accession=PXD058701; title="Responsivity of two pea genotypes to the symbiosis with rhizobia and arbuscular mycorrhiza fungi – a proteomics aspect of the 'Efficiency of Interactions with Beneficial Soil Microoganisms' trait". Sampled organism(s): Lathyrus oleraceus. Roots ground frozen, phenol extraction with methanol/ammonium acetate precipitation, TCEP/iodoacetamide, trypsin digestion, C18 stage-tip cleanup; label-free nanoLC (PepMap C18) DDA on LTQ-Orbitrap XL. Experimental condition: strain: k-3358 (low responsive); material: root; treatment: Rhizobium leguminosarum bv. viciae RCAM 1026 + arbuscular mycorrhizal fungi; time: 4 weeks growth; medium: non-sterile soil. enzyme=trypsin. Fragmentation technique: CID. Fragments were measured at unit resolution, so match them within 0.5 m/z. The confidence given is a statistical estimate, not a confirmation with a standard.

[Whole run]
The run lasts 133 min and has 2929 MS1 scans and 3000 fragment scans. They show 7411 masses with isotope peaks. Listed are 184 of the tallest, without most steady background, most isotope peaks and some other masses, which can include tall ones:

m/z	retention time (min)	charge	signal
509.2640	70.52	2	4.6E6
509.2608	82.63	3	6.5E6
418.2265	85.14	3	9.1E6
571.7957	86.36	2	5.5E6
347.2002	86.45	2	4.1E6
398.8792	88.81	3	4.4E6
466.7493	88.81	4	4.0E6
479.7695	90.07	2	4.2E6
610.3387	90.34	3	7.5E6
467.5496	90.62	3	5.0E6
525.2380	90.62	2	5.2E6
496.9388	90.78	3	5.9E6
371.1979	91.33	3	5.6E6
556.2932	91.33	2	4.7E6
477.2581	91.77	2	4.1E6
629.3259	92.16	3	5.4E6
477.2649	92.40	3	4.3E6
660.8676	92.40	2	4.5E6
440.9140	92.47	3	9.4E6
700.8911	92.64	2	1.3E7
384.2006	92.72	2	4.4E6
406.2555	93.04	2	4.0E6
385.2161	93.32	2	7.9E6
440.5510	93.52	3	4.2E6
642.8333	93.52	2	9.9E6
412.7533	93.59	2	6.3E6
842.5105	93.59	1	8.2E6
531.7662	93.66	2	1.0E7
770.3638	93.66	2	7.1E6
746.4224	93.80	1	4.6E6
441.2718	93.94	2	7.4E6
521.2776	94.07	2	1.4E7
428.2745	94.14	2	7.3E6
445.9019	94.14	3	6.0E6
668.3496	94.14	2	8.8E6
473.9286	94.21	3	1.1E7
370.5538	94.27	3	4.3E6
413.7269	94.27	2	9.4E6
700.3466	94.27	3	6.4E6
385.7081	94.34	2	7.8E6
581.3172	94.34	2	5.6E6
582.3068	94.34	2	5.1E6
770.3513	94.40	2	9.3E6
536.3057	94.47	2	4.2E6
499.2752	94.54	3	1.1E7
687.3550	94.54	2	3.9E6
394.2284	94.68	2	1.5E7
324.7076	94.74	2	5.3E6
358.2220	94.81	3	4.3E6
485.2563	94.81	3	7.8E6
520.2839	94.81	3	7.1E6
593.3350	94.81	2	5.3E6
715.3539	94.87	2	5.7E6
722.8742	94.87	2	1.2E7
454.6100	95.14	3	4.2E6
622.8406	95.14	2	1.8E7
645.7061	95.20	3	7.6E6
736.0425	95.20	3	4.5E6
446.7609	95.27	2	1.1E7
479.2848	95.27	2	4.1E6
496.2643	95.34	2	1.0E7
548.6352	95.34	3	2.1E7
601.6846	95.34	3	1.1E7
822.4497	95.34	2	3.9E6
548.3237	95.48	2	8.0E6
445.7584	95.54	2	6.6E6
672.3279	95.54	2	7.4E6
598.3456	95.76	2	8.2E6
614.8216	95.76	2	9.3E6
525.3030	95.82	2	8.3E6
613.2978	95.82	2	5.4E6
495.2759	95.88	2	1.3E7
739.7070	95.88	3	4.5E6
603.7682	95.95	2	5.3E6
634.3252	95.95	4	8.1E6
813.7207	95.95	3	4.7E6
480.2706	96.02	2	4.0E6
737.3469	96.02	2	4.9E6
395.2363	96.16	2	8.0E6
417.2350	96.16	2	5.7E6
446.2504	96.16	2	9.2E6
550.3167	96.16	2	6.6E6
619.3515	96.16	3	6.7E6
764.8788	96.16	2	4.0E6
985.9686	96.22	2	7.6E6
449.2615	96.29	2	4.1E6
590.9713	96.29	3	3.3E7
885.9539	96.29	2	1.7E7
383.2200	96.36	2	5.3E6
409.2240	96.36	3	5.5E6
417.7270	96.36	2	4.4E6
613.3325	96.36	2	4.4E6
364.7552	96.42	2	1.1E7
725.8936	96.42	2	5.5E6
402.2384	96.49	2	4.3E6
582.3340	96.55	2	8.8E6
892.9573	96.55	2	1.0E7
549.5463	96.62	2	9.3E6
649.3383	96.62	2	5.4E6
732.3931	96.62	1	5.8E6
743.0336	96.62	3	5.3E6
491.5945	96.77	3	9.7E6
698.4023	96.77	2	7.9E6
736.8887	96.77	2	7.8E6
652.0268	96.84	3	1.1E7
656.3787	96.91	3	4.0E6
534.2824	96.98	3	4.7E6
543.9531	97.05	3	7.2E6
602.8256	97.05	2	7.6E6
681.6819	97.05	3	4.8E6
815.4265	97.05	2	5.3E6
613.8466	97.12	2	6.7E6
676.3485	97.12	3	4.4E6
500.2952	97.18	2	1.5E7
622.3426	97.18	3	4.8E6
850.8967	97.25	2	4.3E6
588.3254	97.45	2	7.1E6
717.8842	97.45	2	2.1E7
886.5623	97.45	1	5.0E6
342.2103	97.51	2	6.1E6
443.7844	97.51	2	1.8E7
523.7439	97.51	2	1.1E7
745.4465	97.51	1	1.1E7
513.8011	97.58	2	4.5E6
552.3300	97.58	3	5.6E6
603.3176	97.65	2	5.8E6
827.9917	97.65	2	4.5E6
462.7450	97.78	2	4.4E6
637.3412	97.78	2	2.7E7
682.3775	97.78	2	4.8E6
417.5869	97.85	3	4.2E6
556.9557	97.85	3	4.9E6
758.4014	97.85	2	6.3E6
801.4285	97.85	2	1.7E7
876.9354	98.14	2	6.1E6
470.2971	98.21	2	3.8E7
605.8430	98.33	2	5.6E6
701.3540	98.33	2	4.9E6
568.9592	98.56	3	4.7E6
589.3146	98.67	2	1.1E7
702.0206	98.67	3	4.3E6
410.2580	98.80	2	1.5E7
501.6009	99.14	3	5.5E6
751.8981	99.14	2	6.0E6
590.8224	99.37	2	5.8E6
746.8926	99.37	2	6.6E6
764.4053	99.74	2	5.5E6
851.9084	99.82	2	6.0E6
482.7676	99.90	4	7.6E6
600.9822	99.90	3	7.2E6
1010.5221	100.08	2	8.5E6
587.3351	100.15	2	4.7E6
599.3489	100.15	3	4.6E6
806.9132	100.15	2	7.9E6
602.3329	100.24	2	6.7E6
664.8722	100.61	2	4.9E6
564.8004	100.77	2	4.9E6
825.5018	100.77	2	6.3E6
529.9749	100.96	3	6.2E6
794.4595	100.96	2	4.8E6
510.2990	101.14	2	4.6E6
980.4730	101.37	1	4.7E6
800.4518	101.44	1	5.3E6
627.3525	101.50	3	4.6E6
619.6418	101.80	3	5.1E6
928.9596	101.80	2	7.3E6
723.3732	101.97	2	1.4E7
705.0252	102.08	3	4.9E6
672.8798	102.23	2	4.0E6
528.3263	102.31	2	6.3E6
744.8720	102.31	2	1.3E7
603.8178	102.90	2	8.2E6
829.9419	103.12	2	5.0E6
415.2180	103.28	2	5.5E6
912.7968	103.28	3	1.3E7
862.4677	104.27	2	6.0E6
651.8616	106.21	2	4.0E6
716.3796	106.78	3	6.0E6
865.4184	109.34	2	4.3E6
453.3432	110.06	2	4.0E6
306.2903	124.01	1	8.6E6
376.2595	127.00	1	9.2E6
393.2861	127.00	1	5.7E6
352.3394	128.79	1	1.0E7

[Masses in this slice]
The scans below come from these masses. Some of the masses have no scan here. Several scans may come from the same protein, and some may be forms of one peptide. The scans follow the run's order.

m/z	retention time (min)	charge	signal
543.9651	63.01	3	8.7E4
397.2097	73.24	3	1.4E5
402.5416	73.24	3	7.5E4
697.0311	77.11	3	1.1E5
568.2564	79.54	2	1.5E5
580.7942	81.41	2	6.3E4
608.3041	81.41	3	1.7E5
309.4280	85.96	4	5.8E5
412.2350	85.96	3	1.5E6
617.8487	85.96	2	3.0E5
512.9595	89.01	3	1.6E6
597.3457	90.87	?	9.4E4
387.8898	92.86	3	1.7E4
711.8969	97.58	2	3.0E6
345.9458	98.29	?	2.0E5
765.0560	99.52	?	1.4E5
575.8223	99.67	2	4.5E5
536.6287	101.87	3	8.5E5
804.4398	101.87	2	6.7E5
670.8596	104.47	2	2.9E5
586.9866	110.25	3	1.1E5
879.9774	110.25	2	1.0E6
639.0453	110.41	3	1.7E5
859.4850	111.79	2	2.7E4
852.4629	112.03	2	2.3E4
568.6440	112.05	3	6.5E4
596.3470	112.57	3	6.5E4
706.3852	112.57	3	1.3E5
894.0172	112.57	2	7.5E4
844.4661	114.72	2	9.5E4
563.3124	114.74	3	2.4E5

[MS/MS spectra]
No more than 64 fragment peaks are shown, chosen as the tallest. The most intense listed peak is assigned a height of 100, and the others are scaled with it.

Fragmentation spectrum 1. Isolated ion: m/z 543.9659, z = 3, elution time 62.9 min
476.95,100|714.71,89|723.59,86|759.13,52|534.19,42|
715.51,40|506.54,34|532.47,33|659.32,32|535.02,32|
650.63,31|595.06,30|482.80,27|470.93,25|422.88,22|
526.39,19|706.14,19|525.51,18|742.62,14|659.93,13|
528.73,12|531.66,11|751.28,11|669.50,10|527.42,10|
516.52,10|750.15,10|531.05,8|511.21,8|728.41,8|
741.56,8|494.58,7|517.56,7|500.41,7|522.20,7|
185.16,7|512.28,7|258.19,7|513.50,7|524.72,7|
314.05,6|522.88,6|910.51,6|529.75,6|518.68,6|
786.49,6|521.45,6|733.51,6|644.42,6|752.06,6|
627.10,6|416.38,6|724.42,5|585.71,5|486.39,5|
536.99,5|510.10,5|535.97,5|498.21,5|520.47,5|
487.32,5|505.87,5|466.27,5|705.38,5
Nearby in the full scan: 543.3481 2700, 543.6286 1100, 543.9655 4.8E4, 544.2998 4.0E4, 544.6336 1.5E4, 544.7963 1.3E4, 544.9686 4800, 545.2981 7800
Plausible peptides:
1. LAQESKEAEQLKQK, firm
Identified fragments: 516.52 y4 | 644.42 y5 | 422.88 y7++ | 595.06 y10++ | 659.32 y11++ | 723.59 y12++ | 482.80 y12+++ | 759.13 y13++ | 506.54 y13+++ | 185.16 b2 | 786.49 b7 | 742.62 b13++ | 258.19 y2-NH3 | 511.21 b5-H2O | 669.50 b12-H2O++

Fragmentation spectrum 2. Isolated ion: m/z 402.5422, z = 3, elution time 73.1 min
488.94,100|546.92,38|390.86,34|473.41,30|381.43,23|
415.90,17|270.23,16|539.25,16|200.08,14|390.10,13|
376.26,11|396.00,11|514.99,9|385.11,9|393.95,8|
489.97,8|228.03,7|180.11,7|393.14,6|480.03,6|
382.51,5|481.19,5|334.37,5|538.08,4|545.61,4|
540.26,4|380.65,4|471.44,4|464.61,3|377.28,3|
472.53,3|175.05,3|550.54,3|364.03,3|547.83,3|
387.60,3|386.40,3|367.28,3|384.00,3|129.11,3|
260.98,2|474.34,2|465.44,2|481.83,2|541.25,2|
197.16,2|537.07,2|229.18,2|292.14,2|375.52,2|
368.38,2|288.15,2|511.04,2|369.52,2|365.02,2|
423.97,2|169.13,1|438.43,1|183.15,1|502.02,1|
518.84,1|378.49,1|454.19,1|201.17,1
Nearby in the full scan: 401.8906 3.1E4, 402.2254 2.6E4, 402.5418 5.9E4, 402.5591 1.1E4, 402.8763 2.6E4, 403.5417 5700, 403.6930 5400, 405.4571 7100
Plausible peptides:
1. IM(+15.99)DYKHNIR, firm
Identified fragments: 175.05 y1 | 415.90 y6++ | 473.41 y7++ | 546.92 y8++ | 376.26 b3 | 393.95 b6-H2O++ | 539.25 b4 or y4 | 377.28 b3 isotope

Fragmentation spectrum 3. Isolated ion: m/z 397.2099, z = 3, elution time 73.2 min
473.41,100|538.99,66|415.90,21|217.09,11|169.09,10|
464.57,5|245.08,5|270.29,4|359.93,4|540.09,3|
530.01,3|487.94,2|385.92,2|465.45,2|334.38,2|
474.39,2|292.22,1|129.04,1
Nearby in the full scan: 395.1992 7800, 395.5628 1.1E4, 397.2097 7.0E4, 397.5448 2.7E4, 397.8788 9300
Compared with scan 2, this peptide measures about 16.00 Da lighter. Shared peaks include scan 2's y6++ and y7++. Moved by the same mass: scan 2's b3 to 359.93.
Plausible peptides:
1. IMDYKHNIR, firm
Identified fragments: 270.29 y4++ | 415.90 y6++ | 473.41 y7++ | 245.08 b2 | 359.93 b3 | 217.09 a2 | 538.99 y4 or y8++

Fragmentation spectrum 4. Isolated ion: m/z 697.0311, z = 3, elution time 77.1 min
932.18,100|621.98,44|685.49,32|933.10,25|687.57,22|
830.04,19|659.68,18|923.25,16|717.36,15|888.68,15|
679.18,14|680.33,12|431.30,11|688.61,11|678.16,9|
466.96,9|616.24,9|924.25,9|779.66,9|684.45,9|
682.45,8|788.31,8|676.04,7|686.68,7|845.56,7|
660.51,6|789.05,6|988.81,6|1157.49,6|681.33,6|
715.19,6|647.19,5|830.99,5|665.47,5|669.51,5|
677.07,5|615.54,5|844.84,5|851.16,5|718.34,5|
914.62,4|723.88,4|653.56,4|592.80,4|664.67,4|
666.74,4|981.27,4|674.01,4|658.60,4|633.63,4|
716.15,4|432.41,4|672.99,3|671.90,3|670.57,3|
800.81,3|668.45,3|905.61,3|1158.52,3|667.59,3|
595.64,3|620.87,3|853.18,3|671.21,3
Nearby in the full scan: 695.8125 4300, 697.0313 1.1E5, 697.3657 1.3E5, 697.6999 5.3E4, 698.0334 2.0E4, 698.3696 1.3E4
Plausible peptides:
1. ILSSIEQKEESKGNDVNAK, firm
Identified fragments: 431.30 y4 | 717.36 y7 | 845.56 y8 | 466.96 y9++ | 723.88 y13++ | 888.68 y16++ | 932.18 y17++ | 621.98 y17+++ | 1157.49 b10 | 830.04 b15++ | 678.16 b12-H2O++ | 659.68 y18+++ or y12++ | 432.41 y4 isotope | 718.34 y7 isotope | 1158.52 b10 isotope

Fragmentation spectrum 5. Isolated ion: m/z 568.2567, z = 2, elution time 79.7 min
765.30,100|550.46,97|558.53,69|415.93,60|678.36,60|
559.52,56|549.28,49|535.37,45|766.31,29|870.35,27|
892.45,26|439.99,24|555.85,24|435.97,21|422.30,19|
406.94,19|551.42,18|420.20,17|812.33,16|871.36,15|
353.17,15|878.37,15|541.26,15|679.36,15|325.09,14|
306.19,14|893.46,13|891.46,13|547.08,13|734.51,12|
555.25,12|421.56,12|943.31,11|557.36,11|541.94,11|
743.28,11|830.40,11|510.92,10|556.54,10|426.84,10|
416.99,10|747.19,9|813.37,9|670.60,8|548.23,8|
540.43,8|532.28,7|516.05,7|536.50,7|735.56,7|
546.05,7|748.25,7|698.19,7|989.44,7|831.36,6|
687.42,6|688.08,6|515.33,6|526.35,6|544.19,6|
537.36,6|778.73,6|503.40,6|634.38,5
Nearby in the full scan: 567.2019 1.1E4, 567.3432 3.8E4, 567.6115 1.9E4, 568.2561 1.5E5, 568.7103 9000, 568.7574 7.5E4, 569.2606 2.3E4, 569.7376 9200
Plausible peptides:
1. EGALSEENMR, firm
Identified fragments: 306.19 y2 | 420.20 y3 | 549.28 y4 | 678.36 y5 | 765.30 y6 | 878.37 y7 | 830.40 b8 | 532.28 y4-NH3 | 989.44 y9-NH3 | 353.17 b4-H2O | 812.33 b8-H2O | 943.31 b9-H2O | 679.36 y5 isotope | 766.31 y6 isotope | 831.36 b8 isotope

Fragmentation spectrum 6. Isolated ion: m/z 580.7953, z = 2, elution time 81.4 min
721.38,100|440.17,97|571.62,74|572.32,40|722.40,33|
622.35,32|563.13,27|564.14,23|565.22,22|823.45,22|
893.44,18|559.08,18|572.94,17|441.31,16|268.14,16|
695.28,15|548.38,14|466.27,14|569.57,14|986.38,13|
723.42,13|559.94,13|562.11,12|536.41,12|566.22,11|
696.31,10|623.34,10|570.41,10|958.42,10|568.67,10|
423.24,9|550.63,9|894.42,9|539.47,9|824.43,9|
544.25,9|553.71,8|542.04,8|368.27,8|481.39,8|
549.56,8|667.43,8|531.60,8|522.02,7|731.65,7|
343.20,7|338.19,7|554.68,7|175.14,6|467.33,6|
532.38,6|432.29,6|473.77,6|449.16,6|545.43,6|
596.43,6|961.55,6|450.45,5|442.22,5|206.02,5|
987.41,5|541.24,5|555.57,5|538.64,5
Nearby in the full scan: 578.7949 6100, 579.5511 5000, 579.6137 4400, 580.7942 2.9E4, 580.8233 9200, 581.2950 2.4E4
Plausible peptides:
1. (-17.03)-QRGDVGVQYR, firm
Identified fragments: 175.14 y1 | 338.19 y2 | 466.27 y3 | 622.35 y5 | 721.38 y6 | 893.44 y8 | 268.14 b2 | 440.17 b4 | 695.28 b7 | 823.45 b8 | 986.38 b9 | 449.16 y3-NH3 | 423.24 b4-NH3 | 667.43 a7 | 958.42 a9 | 571.62 p-H2O++ | 441.31 b4 isotope | 623.34 y5 isotope | 722.40 y6 isotope | 824.43 b8 isotope | 894.42 y8 isotope | 987.41 b9 isotope

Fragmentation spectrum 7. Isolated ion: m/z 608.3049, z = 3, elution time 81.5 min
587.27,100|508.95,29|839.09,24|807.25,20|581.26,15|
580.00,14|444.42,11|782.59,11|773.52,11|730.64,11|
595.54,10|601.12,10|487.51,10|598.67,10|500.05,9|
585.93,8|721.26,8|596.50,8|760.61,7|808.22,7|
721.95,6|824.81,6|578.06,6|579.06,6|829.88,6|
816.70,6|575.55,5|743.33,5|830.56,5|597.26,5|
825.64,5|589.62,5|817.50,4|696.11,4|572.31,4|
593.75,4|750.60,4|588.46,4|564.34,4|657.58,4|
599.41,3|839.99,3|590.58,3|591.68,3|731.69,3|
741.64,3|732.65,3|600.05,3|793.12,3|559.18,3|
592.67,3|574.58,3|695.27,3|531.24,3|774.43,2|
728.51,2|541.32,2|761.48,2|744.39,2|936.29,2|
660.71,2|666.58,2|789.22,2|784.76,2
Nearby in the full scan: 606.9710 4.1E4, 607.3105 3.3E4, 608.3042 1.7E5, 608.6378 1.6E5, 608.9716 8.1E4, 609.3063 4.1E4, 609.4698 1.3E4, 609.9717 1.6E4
Plausible peptides:
1. M(+15.99)TDTRADEAERGITIK, firm
Identified fragments: 444.42 y8++ | 508.95 y9++ | 730.64 y13++ | 487.51 y13+++ | 807.25 b7 | 936.29 b8 | 782.59 b14++ | 839.09 b15++ | 773.52 b14-H2O++ | 808.22 b7 isotope

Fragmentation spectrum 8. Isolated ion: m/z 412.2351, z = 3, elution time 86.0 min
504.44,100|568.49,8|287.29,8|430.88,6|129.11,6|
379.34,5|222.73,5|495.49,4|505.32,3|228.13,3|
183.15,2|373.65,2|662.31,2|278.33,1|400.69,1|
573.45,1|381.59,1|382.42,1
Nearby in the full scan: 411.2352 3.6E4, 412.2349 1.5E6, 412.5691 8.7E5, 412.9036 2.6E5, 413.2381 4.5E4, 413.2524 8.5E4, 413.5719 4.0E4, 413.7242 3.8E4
Plausible peptides:
1. VKFTADELRR, firm
Identified fragments: 222.73 y3++ | 287.29 y4++ | 430.88 y7++ | 504.44 y8++ | 568.49 y9++ | 379.34 y9+++ | 228.13 b2 | 662.31 b6

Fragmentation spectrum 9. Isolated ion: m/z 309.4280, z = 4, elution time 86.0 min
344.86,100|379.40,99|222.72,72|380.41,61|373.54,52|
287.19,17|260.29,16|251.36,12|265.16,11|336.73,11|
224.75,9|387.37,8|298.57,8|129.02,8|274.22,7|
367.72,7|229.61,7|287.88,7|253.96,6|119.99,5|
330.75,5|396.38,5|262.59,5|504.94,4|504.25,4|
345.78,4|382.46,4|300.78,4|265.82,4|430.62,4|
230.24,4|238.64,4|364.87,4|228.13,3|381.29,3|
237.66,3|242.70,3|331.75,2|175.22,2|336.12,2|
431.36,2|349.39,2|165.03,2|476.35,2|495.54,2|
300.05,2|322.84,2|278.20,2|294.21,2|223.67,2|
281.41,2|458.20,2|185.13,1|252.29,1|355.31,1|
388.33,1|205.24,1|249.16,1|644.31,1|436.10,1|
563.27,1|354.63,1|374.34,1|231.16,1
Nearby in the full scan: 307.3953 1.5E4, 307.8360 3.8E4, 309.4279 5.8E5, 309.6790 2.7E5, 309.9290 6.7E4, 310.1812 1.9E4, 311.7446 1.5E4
The same neutral mass as scan 8, at another charge and at about the same time. Shared peaks include scan 8's b2, y3++, y4++, y8++ and y9+++.
Plausible peptides:
1. VKFTADELRR, firm
Identified fragments: 175.22 y1 | 222.72 y3++ | 287.19 y4++ | 344.86 y5++ | 504.25 y8++ | 336.73 y8+++ | 379.40 y9+++ | 228.13 b2 | 476.35 b4 | 265.16 b5-H2O++ | 387.37 b7-H2O++ | 119.99 F immonium

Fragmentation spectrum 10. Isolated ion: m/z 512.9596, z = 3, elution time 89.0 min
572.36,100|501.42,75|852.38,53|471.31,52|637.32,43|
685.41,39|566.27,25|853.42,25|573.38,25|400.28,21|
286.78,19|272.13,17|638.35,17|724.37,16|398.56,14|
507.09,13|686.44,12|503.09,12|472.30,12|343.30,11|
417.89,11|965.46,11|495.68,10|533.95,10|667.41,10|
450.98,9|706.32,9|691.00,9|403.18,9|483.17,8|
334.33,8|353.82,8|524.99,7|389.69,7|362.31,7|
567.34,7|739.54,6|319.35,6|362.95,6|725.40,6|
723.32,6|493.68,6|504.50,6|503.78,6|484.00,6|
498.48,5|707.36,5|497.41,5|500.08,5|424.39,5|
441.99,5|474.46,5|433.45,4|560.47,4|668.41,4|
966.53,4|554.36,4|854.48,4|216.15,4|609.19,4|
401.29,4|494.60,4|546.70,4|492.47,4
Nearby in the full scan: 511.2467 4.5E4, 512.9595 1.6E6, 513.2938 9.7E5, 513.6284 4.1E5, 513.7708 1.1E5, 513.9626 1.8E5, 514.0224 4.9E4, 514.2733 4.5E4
Plausible peptides:
1. RVFYASQLTAKPR, firm
Identified fragments: 272.13 y2 | 400.28 y3 | 471.31 y4 | 572.36 y5 | 286.78 y5++ | 685.41 y6 | 343.30 y6++ | 450.98 y8++ | 691.00 y12++ | 403.18 b3 | 566.27 b4 | 637.32 b5 | 724.37 b6 | 852.38 b7 | 965.46 b8 | 483.17 b8++ | 533.95 b9++ | 554.36 y5-H2O | 667.41 y6-H2O | 706.32 b6-H2O | 417.89 b7-H2O++ | 507.09 p-H2O+++ | 401.29 y3 isotope | 472.30 y4 isotope | 567.34 b4 isotope | 573.38 y5 isotope | 638.35 b5 isotope | 686.44 y6 isotope | 725.40 b6 isotope | 853.42 b7 isotope | 966.53 b8 isotope

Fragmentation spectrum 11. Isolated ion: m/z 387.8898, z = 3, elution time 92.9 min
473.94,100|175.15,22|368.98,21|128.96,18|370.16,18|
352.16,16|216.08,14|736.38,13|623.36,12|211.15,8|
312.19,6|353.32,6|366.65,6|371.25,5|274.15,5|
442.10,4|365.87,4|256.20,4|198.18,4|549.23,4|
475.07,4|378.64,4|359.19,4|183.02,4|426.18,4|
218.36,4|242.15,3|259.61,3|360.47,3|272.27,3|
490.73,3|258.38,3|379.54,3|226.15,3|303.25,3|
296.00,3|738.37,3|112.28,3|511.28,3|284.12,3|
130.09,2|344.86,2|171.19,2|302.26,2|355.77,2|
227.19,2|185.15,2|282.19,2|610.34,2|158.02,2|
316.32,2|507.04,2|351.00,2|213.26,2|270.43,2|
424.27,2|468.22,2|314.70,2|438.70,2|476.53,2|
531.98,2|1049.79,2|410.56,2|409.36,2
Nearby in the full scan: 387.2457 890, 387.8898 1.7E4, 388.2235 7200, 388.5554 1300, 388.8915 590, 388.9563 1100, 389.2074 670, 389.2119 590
Plausible peptides: no peptide assigned

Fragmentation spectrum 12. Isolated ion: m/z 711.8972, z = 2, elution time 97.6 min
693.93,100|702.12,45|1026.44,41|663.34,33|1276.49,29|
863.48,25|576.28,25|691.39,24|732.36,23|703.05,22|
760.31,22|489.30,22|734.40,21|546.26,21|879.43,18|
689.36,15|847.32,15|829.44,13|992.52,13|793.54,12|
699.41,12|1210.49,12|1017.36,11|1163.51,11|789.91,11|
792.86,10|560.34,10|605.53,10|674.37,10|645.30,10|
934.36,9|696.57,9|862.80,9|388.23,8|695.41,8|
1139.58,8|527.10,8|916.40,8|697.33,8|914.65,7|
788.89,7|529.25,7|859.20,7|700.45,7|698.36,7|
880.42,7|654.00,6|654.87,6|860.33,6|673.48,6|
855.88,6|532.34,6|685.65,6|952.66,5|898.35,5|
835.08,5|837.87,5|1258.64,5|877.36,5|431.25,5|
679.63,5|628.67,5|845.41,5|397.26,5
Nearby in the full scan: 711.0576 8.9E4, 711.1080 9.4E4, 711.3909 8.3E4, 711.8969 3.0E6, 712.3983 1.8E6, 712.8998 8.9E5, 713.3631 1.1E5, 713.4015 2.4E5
Plausible peptides:
1. VLALYEASSTQIK, firm
Identified fragments: 388.23 y3 | 489.30 y4 | 576.28 y5 | 663.34 y6 | 734.40 y7 | 863.48 y8 | 1026.44 y9 | 1139.58 y10 | 1210.49 y11 | 397.26 b4 | 560.34 b5 | 689.36 b6 | 760.31 b7 | 847.32 b8 | 934.36 b9 | 1163.51 b11 | 1276.49 b12 | 645.30 y6-H2O | 845.41 y8-H2O | 829.44 b8-H2O | 916.40 b9-H2O | 1017.36 b10-H2O | 1258.64 b12-H2O | 532.34 a5

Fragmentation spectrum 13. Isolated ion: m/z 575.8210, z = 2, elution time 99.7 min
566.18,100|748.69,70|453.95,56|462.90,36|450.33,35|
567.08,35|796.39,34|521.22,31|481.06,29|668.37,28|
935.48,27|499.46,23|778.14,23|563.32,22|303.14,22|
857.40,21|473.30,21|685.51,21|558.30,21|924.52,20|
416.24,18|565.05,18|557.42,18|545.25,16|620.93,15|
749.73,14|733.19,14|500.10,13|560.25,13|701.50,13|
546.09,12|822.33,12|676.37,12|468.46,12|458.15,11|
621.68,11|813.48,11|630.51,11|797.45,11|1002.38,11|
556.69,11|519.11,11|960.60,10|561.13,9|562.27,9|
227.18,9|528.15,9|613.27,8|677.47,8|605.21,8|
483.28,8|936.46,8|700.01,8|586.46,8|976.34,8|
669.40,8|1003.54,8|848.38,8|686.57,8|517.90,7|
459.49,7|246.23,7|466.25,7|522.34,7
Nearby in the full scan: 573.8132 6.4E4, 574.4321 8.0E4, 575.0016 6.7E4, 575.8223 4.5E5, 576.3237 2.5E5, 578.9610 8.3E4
Plausible peptides:
1. LLQQFAFGAR, firm
Identified fragments: 246.23 y2 | 303.14 y3 | 450.33 y4 | 521.22 y5 | 668.37 y6 | 796.39 y7 | 924.52 y8 | 462.90 y8++ | 227.18 b2 | 483.28 b4 | 701.50 b6 | 848.38 b7 | 466.25 b4-NH3 | 613.27 b5-NH3 | 522.34 y5 isotope | 669.40 y6 isotope | 797.45 y7 isotope

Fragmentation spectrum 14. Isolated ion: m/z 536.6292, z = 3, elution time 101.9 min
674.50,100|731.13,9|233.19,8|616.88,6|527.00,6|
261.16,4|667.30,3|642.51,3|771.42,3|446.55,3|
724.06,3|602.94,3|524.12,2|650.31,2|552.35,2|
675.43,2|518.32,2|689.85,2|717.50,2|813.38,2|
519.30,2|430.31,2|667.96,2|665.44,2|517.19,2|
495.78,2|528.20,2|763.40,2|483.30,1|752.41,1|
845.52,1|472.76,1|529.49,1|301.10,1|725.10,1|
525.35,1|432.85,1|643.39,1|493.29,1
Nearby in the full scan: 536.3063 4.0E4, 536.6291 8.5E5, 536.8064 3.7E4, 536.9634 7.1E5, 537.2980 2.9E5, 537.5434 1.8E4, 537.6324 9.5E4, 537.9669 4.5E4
Plausible peptides:
1. FIDELVKIDFPGSK, firm
Identified fragments: 650.31 y6 | 446.55 y8++ | 552.35 y10++ | 616.88 y11++ | 674.50 y12++ | 731.13 y13++ | 261.16 b2 | 717.50 b6 | 518.32 y5-NH3 | 233.19 a2

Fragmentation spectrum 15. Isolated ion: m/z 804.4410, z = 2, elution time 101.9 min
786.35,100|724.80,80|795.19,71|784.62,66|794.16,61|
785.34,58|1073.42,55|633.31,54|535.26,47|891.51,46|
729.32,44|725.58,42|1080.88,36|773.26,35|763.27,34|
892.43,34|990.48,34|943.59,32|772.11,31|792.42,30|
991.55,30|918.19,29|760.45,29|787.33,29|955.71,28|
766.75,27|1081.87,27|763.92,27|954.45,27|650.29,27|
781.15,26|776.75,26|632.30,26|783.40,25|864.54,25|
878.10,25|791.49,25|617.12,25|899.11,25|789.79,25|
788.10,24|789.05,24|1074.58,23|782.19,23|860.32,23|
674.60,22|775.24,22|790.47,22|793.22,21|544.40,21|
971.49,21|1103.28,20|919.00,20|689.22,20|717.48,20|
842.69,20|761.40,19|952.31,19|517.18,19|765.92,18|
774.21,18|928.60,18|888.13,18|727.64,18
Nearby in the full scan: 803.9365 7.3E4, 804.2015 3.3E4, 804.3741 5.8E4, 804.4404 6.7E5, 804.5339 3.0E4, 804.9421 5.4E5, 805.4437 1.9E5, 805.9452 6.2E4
Plausible peptides:
1. FIDELVKIDFPGSK, firm
Identified fragments: 535.26 y5 | 650.29 y6 | 763.27 y7 | 891.51 y8 | 990.48 y9 | 717.48 b6 | 1073.42 b9 | 517.18 y5-H2O | 795.19 p-H2O++ | 892.43 y8 isotope | 1074.58 b9 isotope

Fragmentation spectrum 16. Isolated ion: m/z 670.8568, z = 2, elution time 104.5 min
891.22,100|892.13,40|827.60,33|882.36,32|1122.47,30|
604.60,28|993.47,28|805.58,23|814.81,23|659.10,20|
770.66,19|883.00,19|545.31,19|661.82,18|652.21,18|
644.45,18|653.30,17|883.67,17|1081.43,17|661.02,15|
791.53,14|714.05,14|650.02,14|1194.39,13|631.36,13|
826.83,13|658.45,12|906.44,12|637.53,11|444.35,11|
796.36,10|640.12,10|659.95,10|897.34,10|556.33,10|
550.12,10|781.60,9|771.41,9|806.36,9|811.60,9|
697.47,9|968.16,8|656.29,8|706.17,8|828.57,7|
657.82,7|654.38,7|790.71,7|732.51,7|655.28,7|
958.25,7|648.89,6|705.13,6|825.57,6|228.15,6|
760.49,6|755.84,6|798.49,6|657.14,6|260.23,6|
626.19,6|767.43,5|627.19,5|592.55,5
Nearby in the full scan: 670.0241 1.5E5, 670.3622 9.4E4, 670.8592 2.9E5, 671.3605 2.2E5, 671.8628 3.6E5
Plausible peptides:
1. AFESDFVTAIIK, firm
Identified fragments: 260.23 y2 | 444.35 y4 | 545.31 y5 | 644.45 y6 | 791.53 y7 | 906.44 y8 | 993.47 y9 | 1122.47 y10 | 550.12 b5 | 796.36 b7 | 897.34 b8 | 968.16 b9 | 1081.43 b10 | 1194.39 b11 | 661.82 p-H2O++

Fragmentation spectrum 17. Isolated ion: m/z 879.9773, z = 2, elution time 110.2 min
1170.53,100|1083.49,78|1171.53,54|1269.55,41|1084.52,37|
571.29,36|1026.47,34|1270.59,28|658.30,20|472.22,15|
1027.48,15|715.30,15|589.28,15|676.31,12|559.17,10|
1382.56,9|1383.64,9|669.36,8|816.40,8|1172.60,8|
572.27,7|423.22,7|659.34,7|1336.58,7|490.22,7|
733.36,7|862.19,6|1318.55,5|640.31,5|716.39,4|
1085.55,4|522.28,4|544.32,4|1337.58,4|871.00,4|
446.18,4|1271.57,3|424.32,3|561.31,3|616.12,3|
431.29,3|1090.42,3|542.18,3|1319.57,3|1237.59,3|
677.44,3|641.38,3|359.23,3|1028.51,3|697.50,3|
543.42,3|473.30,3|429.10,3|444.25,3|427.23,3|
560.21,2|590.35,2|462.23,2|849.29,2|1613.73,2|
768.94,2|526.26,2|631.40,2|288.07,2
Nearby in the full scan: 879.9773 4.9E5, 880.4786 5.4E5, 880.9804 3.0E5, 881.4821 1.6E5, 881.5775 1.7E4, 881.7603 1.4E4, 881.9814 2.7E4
Plausible peptides:
1. FGTALVSGPIFFVFEK, firm
Identified fragments: 423.22 y3 | 522.28 y4 | 669.36 y5 | 816.40 y6 | 1026.47 y8 | 1083.49 y9 | 542.18 y9++ | 1170.53 y10 | 1269.55 y11 | 1382.56 y12 | 490.22 b5 | 589.28 b6 | 676.31 b7 | 733.36 b8 | 1090.42 b11 | 1237.59 b12 | 1336.58 b13 | 288.07 b3-H2O | 359.23 b4-H2O | 472.22 b5-H2O | 571.29 b6-H2O | 658.30 b7-H2O | 715.30 b8-H2O | 462.23 a5 | 561.31 a6 | 871.00 p-H2O++ | 473.30 b5-H2O isotope | 590.35 b6 isotope | 659.34 b7-H2O isotope | 677.44 b7 isotope | 716.39 b8-H2O isotope | 1027.48 y8 isotope | 1084.52 y9 isotope | 1171.53 y10 isotope | 1270.59 y11 isotope | 1337.58 b13 isotope | 1383.64 y12 isotope

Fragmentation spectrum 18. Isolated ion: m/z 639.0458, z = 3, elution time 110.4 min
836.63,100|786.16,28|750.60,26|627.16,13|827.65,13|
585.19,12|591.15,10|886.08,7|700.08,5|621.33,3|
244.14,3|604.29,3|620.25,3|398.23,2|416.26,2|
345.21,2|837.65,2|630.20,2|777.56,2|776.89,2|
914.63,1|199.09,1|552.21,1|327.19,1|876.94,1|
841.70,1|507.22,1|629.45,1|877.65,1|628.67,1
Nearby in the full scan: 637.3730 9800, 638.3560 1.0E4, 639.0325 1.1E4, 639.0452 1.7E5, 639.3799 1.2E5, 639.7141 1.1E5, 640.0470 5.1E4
Plausible peptides:
1. SGVTATDLVLTVTQILRK, good
Identified fragments: 700.08 y12++ | 786.16 y14++ | 836.63 y15++ | 886.08 y16++ | 591.15 y16+++ | 244.14 b3 | 827.65 y15-H2O++ | 750.60 y13++ or b15++

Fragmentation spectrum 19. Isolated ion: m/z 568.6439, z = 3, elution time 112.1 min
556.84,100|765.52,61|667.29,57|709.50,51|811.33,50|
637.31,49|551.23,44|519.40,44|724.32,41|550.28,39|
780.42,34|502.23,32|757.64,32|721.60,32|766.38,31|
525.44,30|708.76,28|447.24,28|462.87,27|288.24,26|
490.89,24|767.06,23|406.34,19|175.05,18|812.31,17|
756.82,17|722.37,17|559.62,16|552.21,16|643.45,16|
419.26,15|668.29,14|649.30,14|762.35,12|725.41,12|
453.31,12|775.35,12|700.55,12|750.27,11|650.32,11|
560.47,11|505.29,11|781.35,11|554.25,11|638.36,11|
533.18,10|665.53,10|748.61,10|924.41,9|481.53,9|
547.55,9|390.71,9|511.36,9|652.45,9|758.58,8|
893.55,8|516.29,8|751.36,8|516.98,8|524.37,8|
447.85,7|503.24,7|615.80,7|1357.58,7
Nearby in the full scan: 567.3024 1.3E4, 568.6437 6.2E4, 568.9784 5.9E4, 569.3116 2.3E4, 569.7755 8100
Plausible peptides:
1. TANPVALLLSSAM(+15.99)MLR, firm
Identified fragments: 175.05 y1 | 288.24 y2 | 419.26 y3 | 637.31 y5 | 724.32 y6 | 811.33 y7 | 406.34 y7++ | 924.41 y8 | 462.87 y8++ | 519.40 y9++ | 709.50 y13++ | 554.25 b6 | 667.29 b7 | 780.42 b8 | 390.71 b8++ | 893.55 b9 | 447.24 b9++ | 490.89 b10++ | 643.45 b13++ | 708.76 b14++ | 765.52 b15++ | 649.30 b7-H2O | 525.44 b11-H2O++ | 638.36 y5 isotope | 668.29 b7 isotope | 725.41 y6 isotope | 781.35 b8 isotope | 812.31 y7 isotope

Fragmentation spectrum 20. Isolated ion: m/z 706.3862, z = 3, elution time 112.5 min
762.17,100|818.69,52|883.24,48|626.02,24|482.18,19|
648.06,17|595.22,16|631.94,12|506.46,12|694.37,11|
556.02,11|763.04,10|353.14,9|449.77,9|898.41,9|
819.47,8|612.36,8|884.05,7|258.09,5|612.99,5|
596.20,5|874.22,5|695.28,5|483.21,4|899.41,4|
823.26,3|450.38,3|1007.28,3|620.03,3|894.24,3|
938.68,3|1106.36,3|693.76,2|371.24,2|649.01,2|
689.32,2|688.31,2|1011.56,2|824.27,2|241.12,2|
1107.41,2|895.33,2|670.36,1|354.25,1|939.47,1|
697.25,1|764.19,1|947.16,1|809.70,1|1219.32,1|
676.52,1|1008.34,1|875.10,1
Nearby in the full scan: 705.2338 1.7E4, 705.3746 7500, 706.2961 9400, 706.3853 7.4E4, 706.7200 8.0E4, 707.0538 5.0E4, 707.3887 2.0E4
Plausible peptides:
1. (-17.03)-QIQELVEAIVLPMTHKER, firm
Identified fragments: 670.36 y5 | 898.41 y7 | 449.77 y7++ | 506.46 y8++ | 556.02 y9++ | 612.36 y10++ | 648.06 y11++ | 762.17 y13++ | 818.69 y14++ | 883.24 y15++ | 631.94 y16+++ | 353.14 b3 | 482.18 b4 | 595.22 b5 | 694.37 b6 | 823.26 b7 | 626.02 y16-H2O+++ or y16-NH3+++ | 354.25 b3 isotope | 483.21 b4 isotope | 596.20 b5 isotope | 695.28 b6 isotope | 824.27 b7 isotope | 899.41 y7 isotope

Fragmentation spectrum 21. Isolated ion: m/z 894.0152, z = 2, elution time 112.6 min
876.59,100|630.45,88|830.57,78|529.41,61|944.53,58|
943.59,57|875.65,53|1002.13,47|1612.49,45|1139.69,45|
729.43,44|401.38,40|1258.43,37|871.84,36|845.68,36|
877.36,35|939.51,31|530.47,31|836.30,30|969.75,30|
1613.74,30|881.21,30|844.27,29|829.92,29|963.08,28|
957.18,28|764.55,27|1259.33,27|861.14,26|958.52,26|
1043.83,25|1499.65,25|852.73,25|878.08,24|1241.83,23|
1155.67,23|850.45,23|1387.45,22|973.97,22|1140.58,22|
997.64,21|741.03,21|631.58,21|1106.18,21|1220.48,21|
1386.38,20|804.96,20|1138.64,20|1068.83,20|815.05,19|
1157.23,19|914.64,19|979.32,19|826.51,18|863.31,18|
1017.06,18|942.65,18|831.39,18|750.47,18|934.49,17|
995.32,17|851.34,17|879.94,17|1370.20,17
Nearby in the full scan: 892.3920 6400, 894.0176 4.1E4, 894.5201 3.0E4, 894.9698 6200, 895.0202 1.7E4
Plausible peptides:
1. SGVTATDLVLTVTQILR, firm
Identified fragments: 401.38 y3 | 529.41 y4 | 630.45 y5 | 729.43 y6 | 830.57 y7 | 943.59 y8 | 1155.67 y10 | 850.45 y16++ | 844.27 b9 | 1499.65 b15 | 1138.64 y10-NH3 | 826.51 b9-H2O | 939.51 b10-H2O | 1139.69 b12-H2O | 631.58 y5 isotope | 831.39 y7 isotope | 1140.58 b12-H2O isotope

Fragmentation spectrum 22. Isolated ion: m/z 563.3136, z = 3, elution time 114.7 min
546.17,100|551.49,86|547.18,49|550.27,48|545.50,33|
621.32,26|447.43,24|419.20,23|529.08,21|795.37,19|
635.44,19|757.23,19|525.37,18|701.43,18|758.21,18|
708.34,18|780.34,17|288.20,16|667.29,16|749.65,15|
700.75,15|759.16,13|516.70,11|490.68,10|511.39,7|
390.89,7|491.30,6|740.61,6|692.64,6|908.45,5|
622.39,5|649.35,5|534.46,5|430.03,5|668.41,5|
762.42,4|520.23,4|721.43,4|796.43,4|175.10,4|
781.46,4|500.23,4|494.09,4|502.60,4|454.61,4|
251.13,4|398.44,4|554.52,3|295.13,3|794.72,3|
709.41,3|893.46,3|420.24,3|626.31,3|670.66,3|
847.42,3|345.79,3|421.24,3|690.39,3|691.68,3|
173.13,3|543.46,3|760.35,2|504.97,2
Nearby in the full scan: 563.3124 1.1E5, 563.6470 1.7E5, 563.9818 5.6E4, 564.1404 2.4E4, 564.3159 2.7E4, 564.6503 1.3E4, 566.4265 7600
Against scan 19, the neutral mass is about 15.99 Da lighter. Shared peaks include that scan's b7, b8, b9, b9++, b10++, y1, y2 and y3. Shifted by that mass, divided by the ion's charge: that scan's b13++ to 635.44, b14++ to 700.75, b15++ to 757.23, y5 to 621.32, y6 to 708.34.
Plausible peptides:
1. TANPVALLLSSAMMLR, firm
Identified fragments: 175.10 y1 | 288.20 y2 | 419.20 y3 | 550.27 y4 | 621.32 y5 | 708.34 y6 | 795.37 y7 | 908.45 y8 | 511.39 y9++ | 701.43 y13++ | 173.13 b2 | 667.29 b7 | 780.34 b8 | 893.46 b9 | 447.43 b9++ | 490.68 b10++ | 635.44 b13++ | 700.75 b14++ | 757.23 b15++ | 690.39 y6-H2O | 749.65 y14-H2O++ | 649.35 b7-H2O | 762.42 b8-H2O | 525.37 b11-H2O++ | 420.24 y3 isotope | 622.39 y5 isotope | 668.41 b7 isotope | 709.41 y6 isotope | 781.46 b8 isotope | 796.43 y7 isotope

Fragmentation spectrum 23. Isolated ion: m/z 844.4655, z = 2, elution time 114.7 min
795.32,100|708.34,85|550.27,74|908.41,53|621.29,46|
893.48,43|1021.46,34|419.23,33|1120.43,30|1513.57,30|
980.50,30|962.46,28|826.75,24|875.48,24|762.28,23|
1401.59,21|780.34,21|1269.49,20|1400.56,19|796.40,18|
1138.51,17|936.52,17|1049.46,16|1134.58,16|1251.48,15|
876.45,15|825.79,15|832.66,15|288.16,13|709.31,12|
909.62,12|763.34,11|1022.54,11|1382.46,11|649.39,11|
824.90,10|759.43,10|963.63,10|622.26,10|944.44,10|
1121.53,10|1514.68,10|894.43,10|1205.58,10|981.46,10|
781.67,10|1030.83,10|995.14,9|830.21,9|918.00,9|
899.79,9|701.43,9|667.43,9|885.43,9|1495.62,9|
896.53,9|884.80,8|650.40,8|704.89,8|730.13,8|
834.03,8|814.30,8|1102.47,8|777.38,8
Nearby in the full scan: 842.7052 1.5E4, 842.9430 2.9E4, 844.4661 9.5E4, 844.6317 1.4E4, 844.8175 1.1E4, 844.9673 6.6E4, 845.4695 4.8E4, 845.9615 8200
The same neutral mass as scan 22, in a different charge state and at about the same time. Shared peaks include scan 22's y2, y3, y4, y5, y6, y7, y8 and y13++.
Plausible peptides:
1. TANPVALLLSSAMMLR, firm
Identified fragments: 288.16 y2 | 419.23 y3 | 550.27 y4 | 621.29 y5 | 708.34 y6 | 795.32 y7 | 908.41 y8 | 1021.46 y9 | 1134.58 y10 | 1205.58 y11 | 1401.59 y13 | 701.43 y13++ | 667.43 b7 | 780.34 b8 | 893.48 b9 | 980.50 b10 | 1138.51 b12 | 1269.49 b13 | 1400.56 b14 | 1513.57 b15 | 777.38 y7-H2O | 649.39 b7-H2O | 762.28 b8-H2O | 875.48 b9-H2O | 962.46 b10-H2O | 1049.46 b11-H2O | 1120.43 b12-H2O | 1251.48 b13-H2O | 1495.62 b15-H2O | 622.26 y5 isotope | 709.31 y6 isotope | 796.40 y7 isotope | 894.43 b9 isotope | 963.63 b10-H2O isotope | 981.46 b10 isotope | 1022.54 y9 isotope | 1514.68 b15 isotope

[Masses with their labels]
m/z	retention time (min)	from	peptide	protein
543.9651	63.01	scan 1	LAQESKEAEQLKQK	peptide-methionine (S)-S-oxide reductase (A0A9D5ADC8)
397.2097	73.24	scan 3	IMDYKHNIR	Pre-tRNA nuclear export protein (A0A9D5BB72)
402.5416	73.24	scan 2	IM(+15.99)DYKHNIR	Pre-tRNA nuclear export protein (A0A9D5BB72)
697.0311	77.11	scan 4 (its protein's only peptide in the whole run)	ILSSIEQKEESKGNDVNAK	14-3-3 domain-containing protein (A0A9D4X6D3) (rests on one peptide)
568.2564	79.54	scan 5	EGALSEENMR	Pre-tRNA nuclear export protein (A0A9D5BB72)
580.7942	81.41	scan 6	(-17.03)-QRGDVGVQYR	peptide-methionine (S)-S-oxide reductase (A0A9D5ADC8)
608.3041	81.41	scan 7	M(+15.99)TDTRADEAERGITIK	Pre-tRNA nuclear export protein (A0A9D5BB72)
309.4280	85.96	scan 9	VKFTADELRR	Pre-tRNA nuclear export protein (A0A9D5BB72)
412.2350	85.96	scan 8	VKFTADELRR	Pre-tRNA nuclear export protein (A0A9D5BB72)
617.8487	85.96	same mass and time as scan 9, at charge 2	VKFTADELRR	Pre-tRNA nuclear export protein (A0A9D5BB72)
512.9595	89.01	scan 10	RVFYASQLTAKPR	a variant or close relative of Pre-tRNA nuclear export protein (A0A9D5BB72)
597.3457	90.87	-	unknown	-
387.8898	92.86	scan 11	unknown	-
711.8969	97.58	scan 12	VLALYEASSTQIK	Plasma membrane-associated cation-binding protein 1 (A0A9D5BM68)
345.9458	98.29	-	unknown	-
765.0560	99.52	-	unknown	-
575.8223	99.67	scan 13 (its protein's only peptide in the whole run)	LLQQFAFGAR	E1 ubiquitin-activating enzyme (A0A9D4YDA1) (rests on one peptide)
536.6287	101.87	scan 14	FIDELVKIDFPGSK	Plasma membrane-associated cation-binding protein 1 (A0A9D5BM68)
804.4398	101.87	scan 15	FIDELVKIDFPGSK	Plasma membrane-associated cation-binding protein 1 (A0A9D5BM68)
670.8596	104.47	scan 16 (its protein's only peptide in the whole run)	AFESDFVTAIIK	Peroxidase (A0A9D5B5N2) (rests on one peptide)
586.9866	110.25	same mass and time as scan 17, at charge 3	FGTALVSGPIFFVFEK	Plasma membrane-associated cation-binding protein 1 (A0A9D5BM68)
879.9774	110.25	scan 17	FGTALVSGPIFFVFEK	Plasma membrane-associated cation-binding protein 1 (A0A9D5BM68)
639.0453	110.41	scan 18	SGVTATDLVLTVTQILRK	Aconitate hydratase (A0A9D4YK54)
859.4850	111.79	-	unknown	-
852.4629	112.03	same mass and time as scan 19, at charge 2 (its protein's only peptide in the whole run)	TANPVALLLSSAM(+15.99)MLR	Isocitrate dehydrogenase (NAD(+)) idh1 (A0A9D5ANQ3) (rests on one peptide)
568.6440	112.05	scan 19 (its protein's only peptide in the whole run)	TANPVALLLSSAM(+15.99)MLR	Isocitrate dehydrogenase (NAD(+)) idh1 (A0A9D5ANQ3) (rests on one peptide)
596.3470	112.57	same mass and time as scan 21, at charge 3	SGVTATDLVLTVTQILR	Aconitate hydratase (A0A9D4YK54)
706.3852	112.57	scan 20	(-17.03)-QIQELVEAIVLPMTHKER	TATA-binding protein (A0A9D5H0W8)
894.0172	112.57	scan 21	SGVTATDLVLTVTQILR	Aconitate hydratase (A0A9D4YK54)
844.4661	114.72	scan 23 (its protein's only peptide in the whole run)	TANPVALLLSSAMMLR	Isocitrate dehydrogenase (NAD(+)) idh1 (A0A9D5ANQ3) (rests on one peptide)
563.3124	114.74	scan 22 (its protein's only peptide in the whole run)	TANPVALLLSSAMMLR	Isocitrate dehydrogenase (NAD(+)) idh1 (A0A9D5ANQ3) (rests on one peptide)

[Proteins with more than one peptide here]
- Scans 1 and 6: 2 peptides of peptide-methionine (S)-S-oxide reductase (KIW84_053492, A0A9D5ADC8). These scans cover residues 111-120 and 133-146 of its 194 residues.
- Scans 2, 3, 5, 7, 8, 9 and 10: 5 peptides of Pre-tRNA nuclear export protein (KIW84_010203, A0A9D5BB72) or of its close relatives.
- Scans 12, 14, 15 and 17: 3 peptides of Plasma membrane-associated cation-binding protein 1 (KIW84_014233, A0A9D5BM68). These scans cover residues 55-67, 88-101 and 110-125 of its 209 residues.
- Scans 18 and 21: 2 peptides of Aconitate hydratase (KIW84_024425, A0A9D4YK54). These scans cover residues 258-275 of its 901 residues.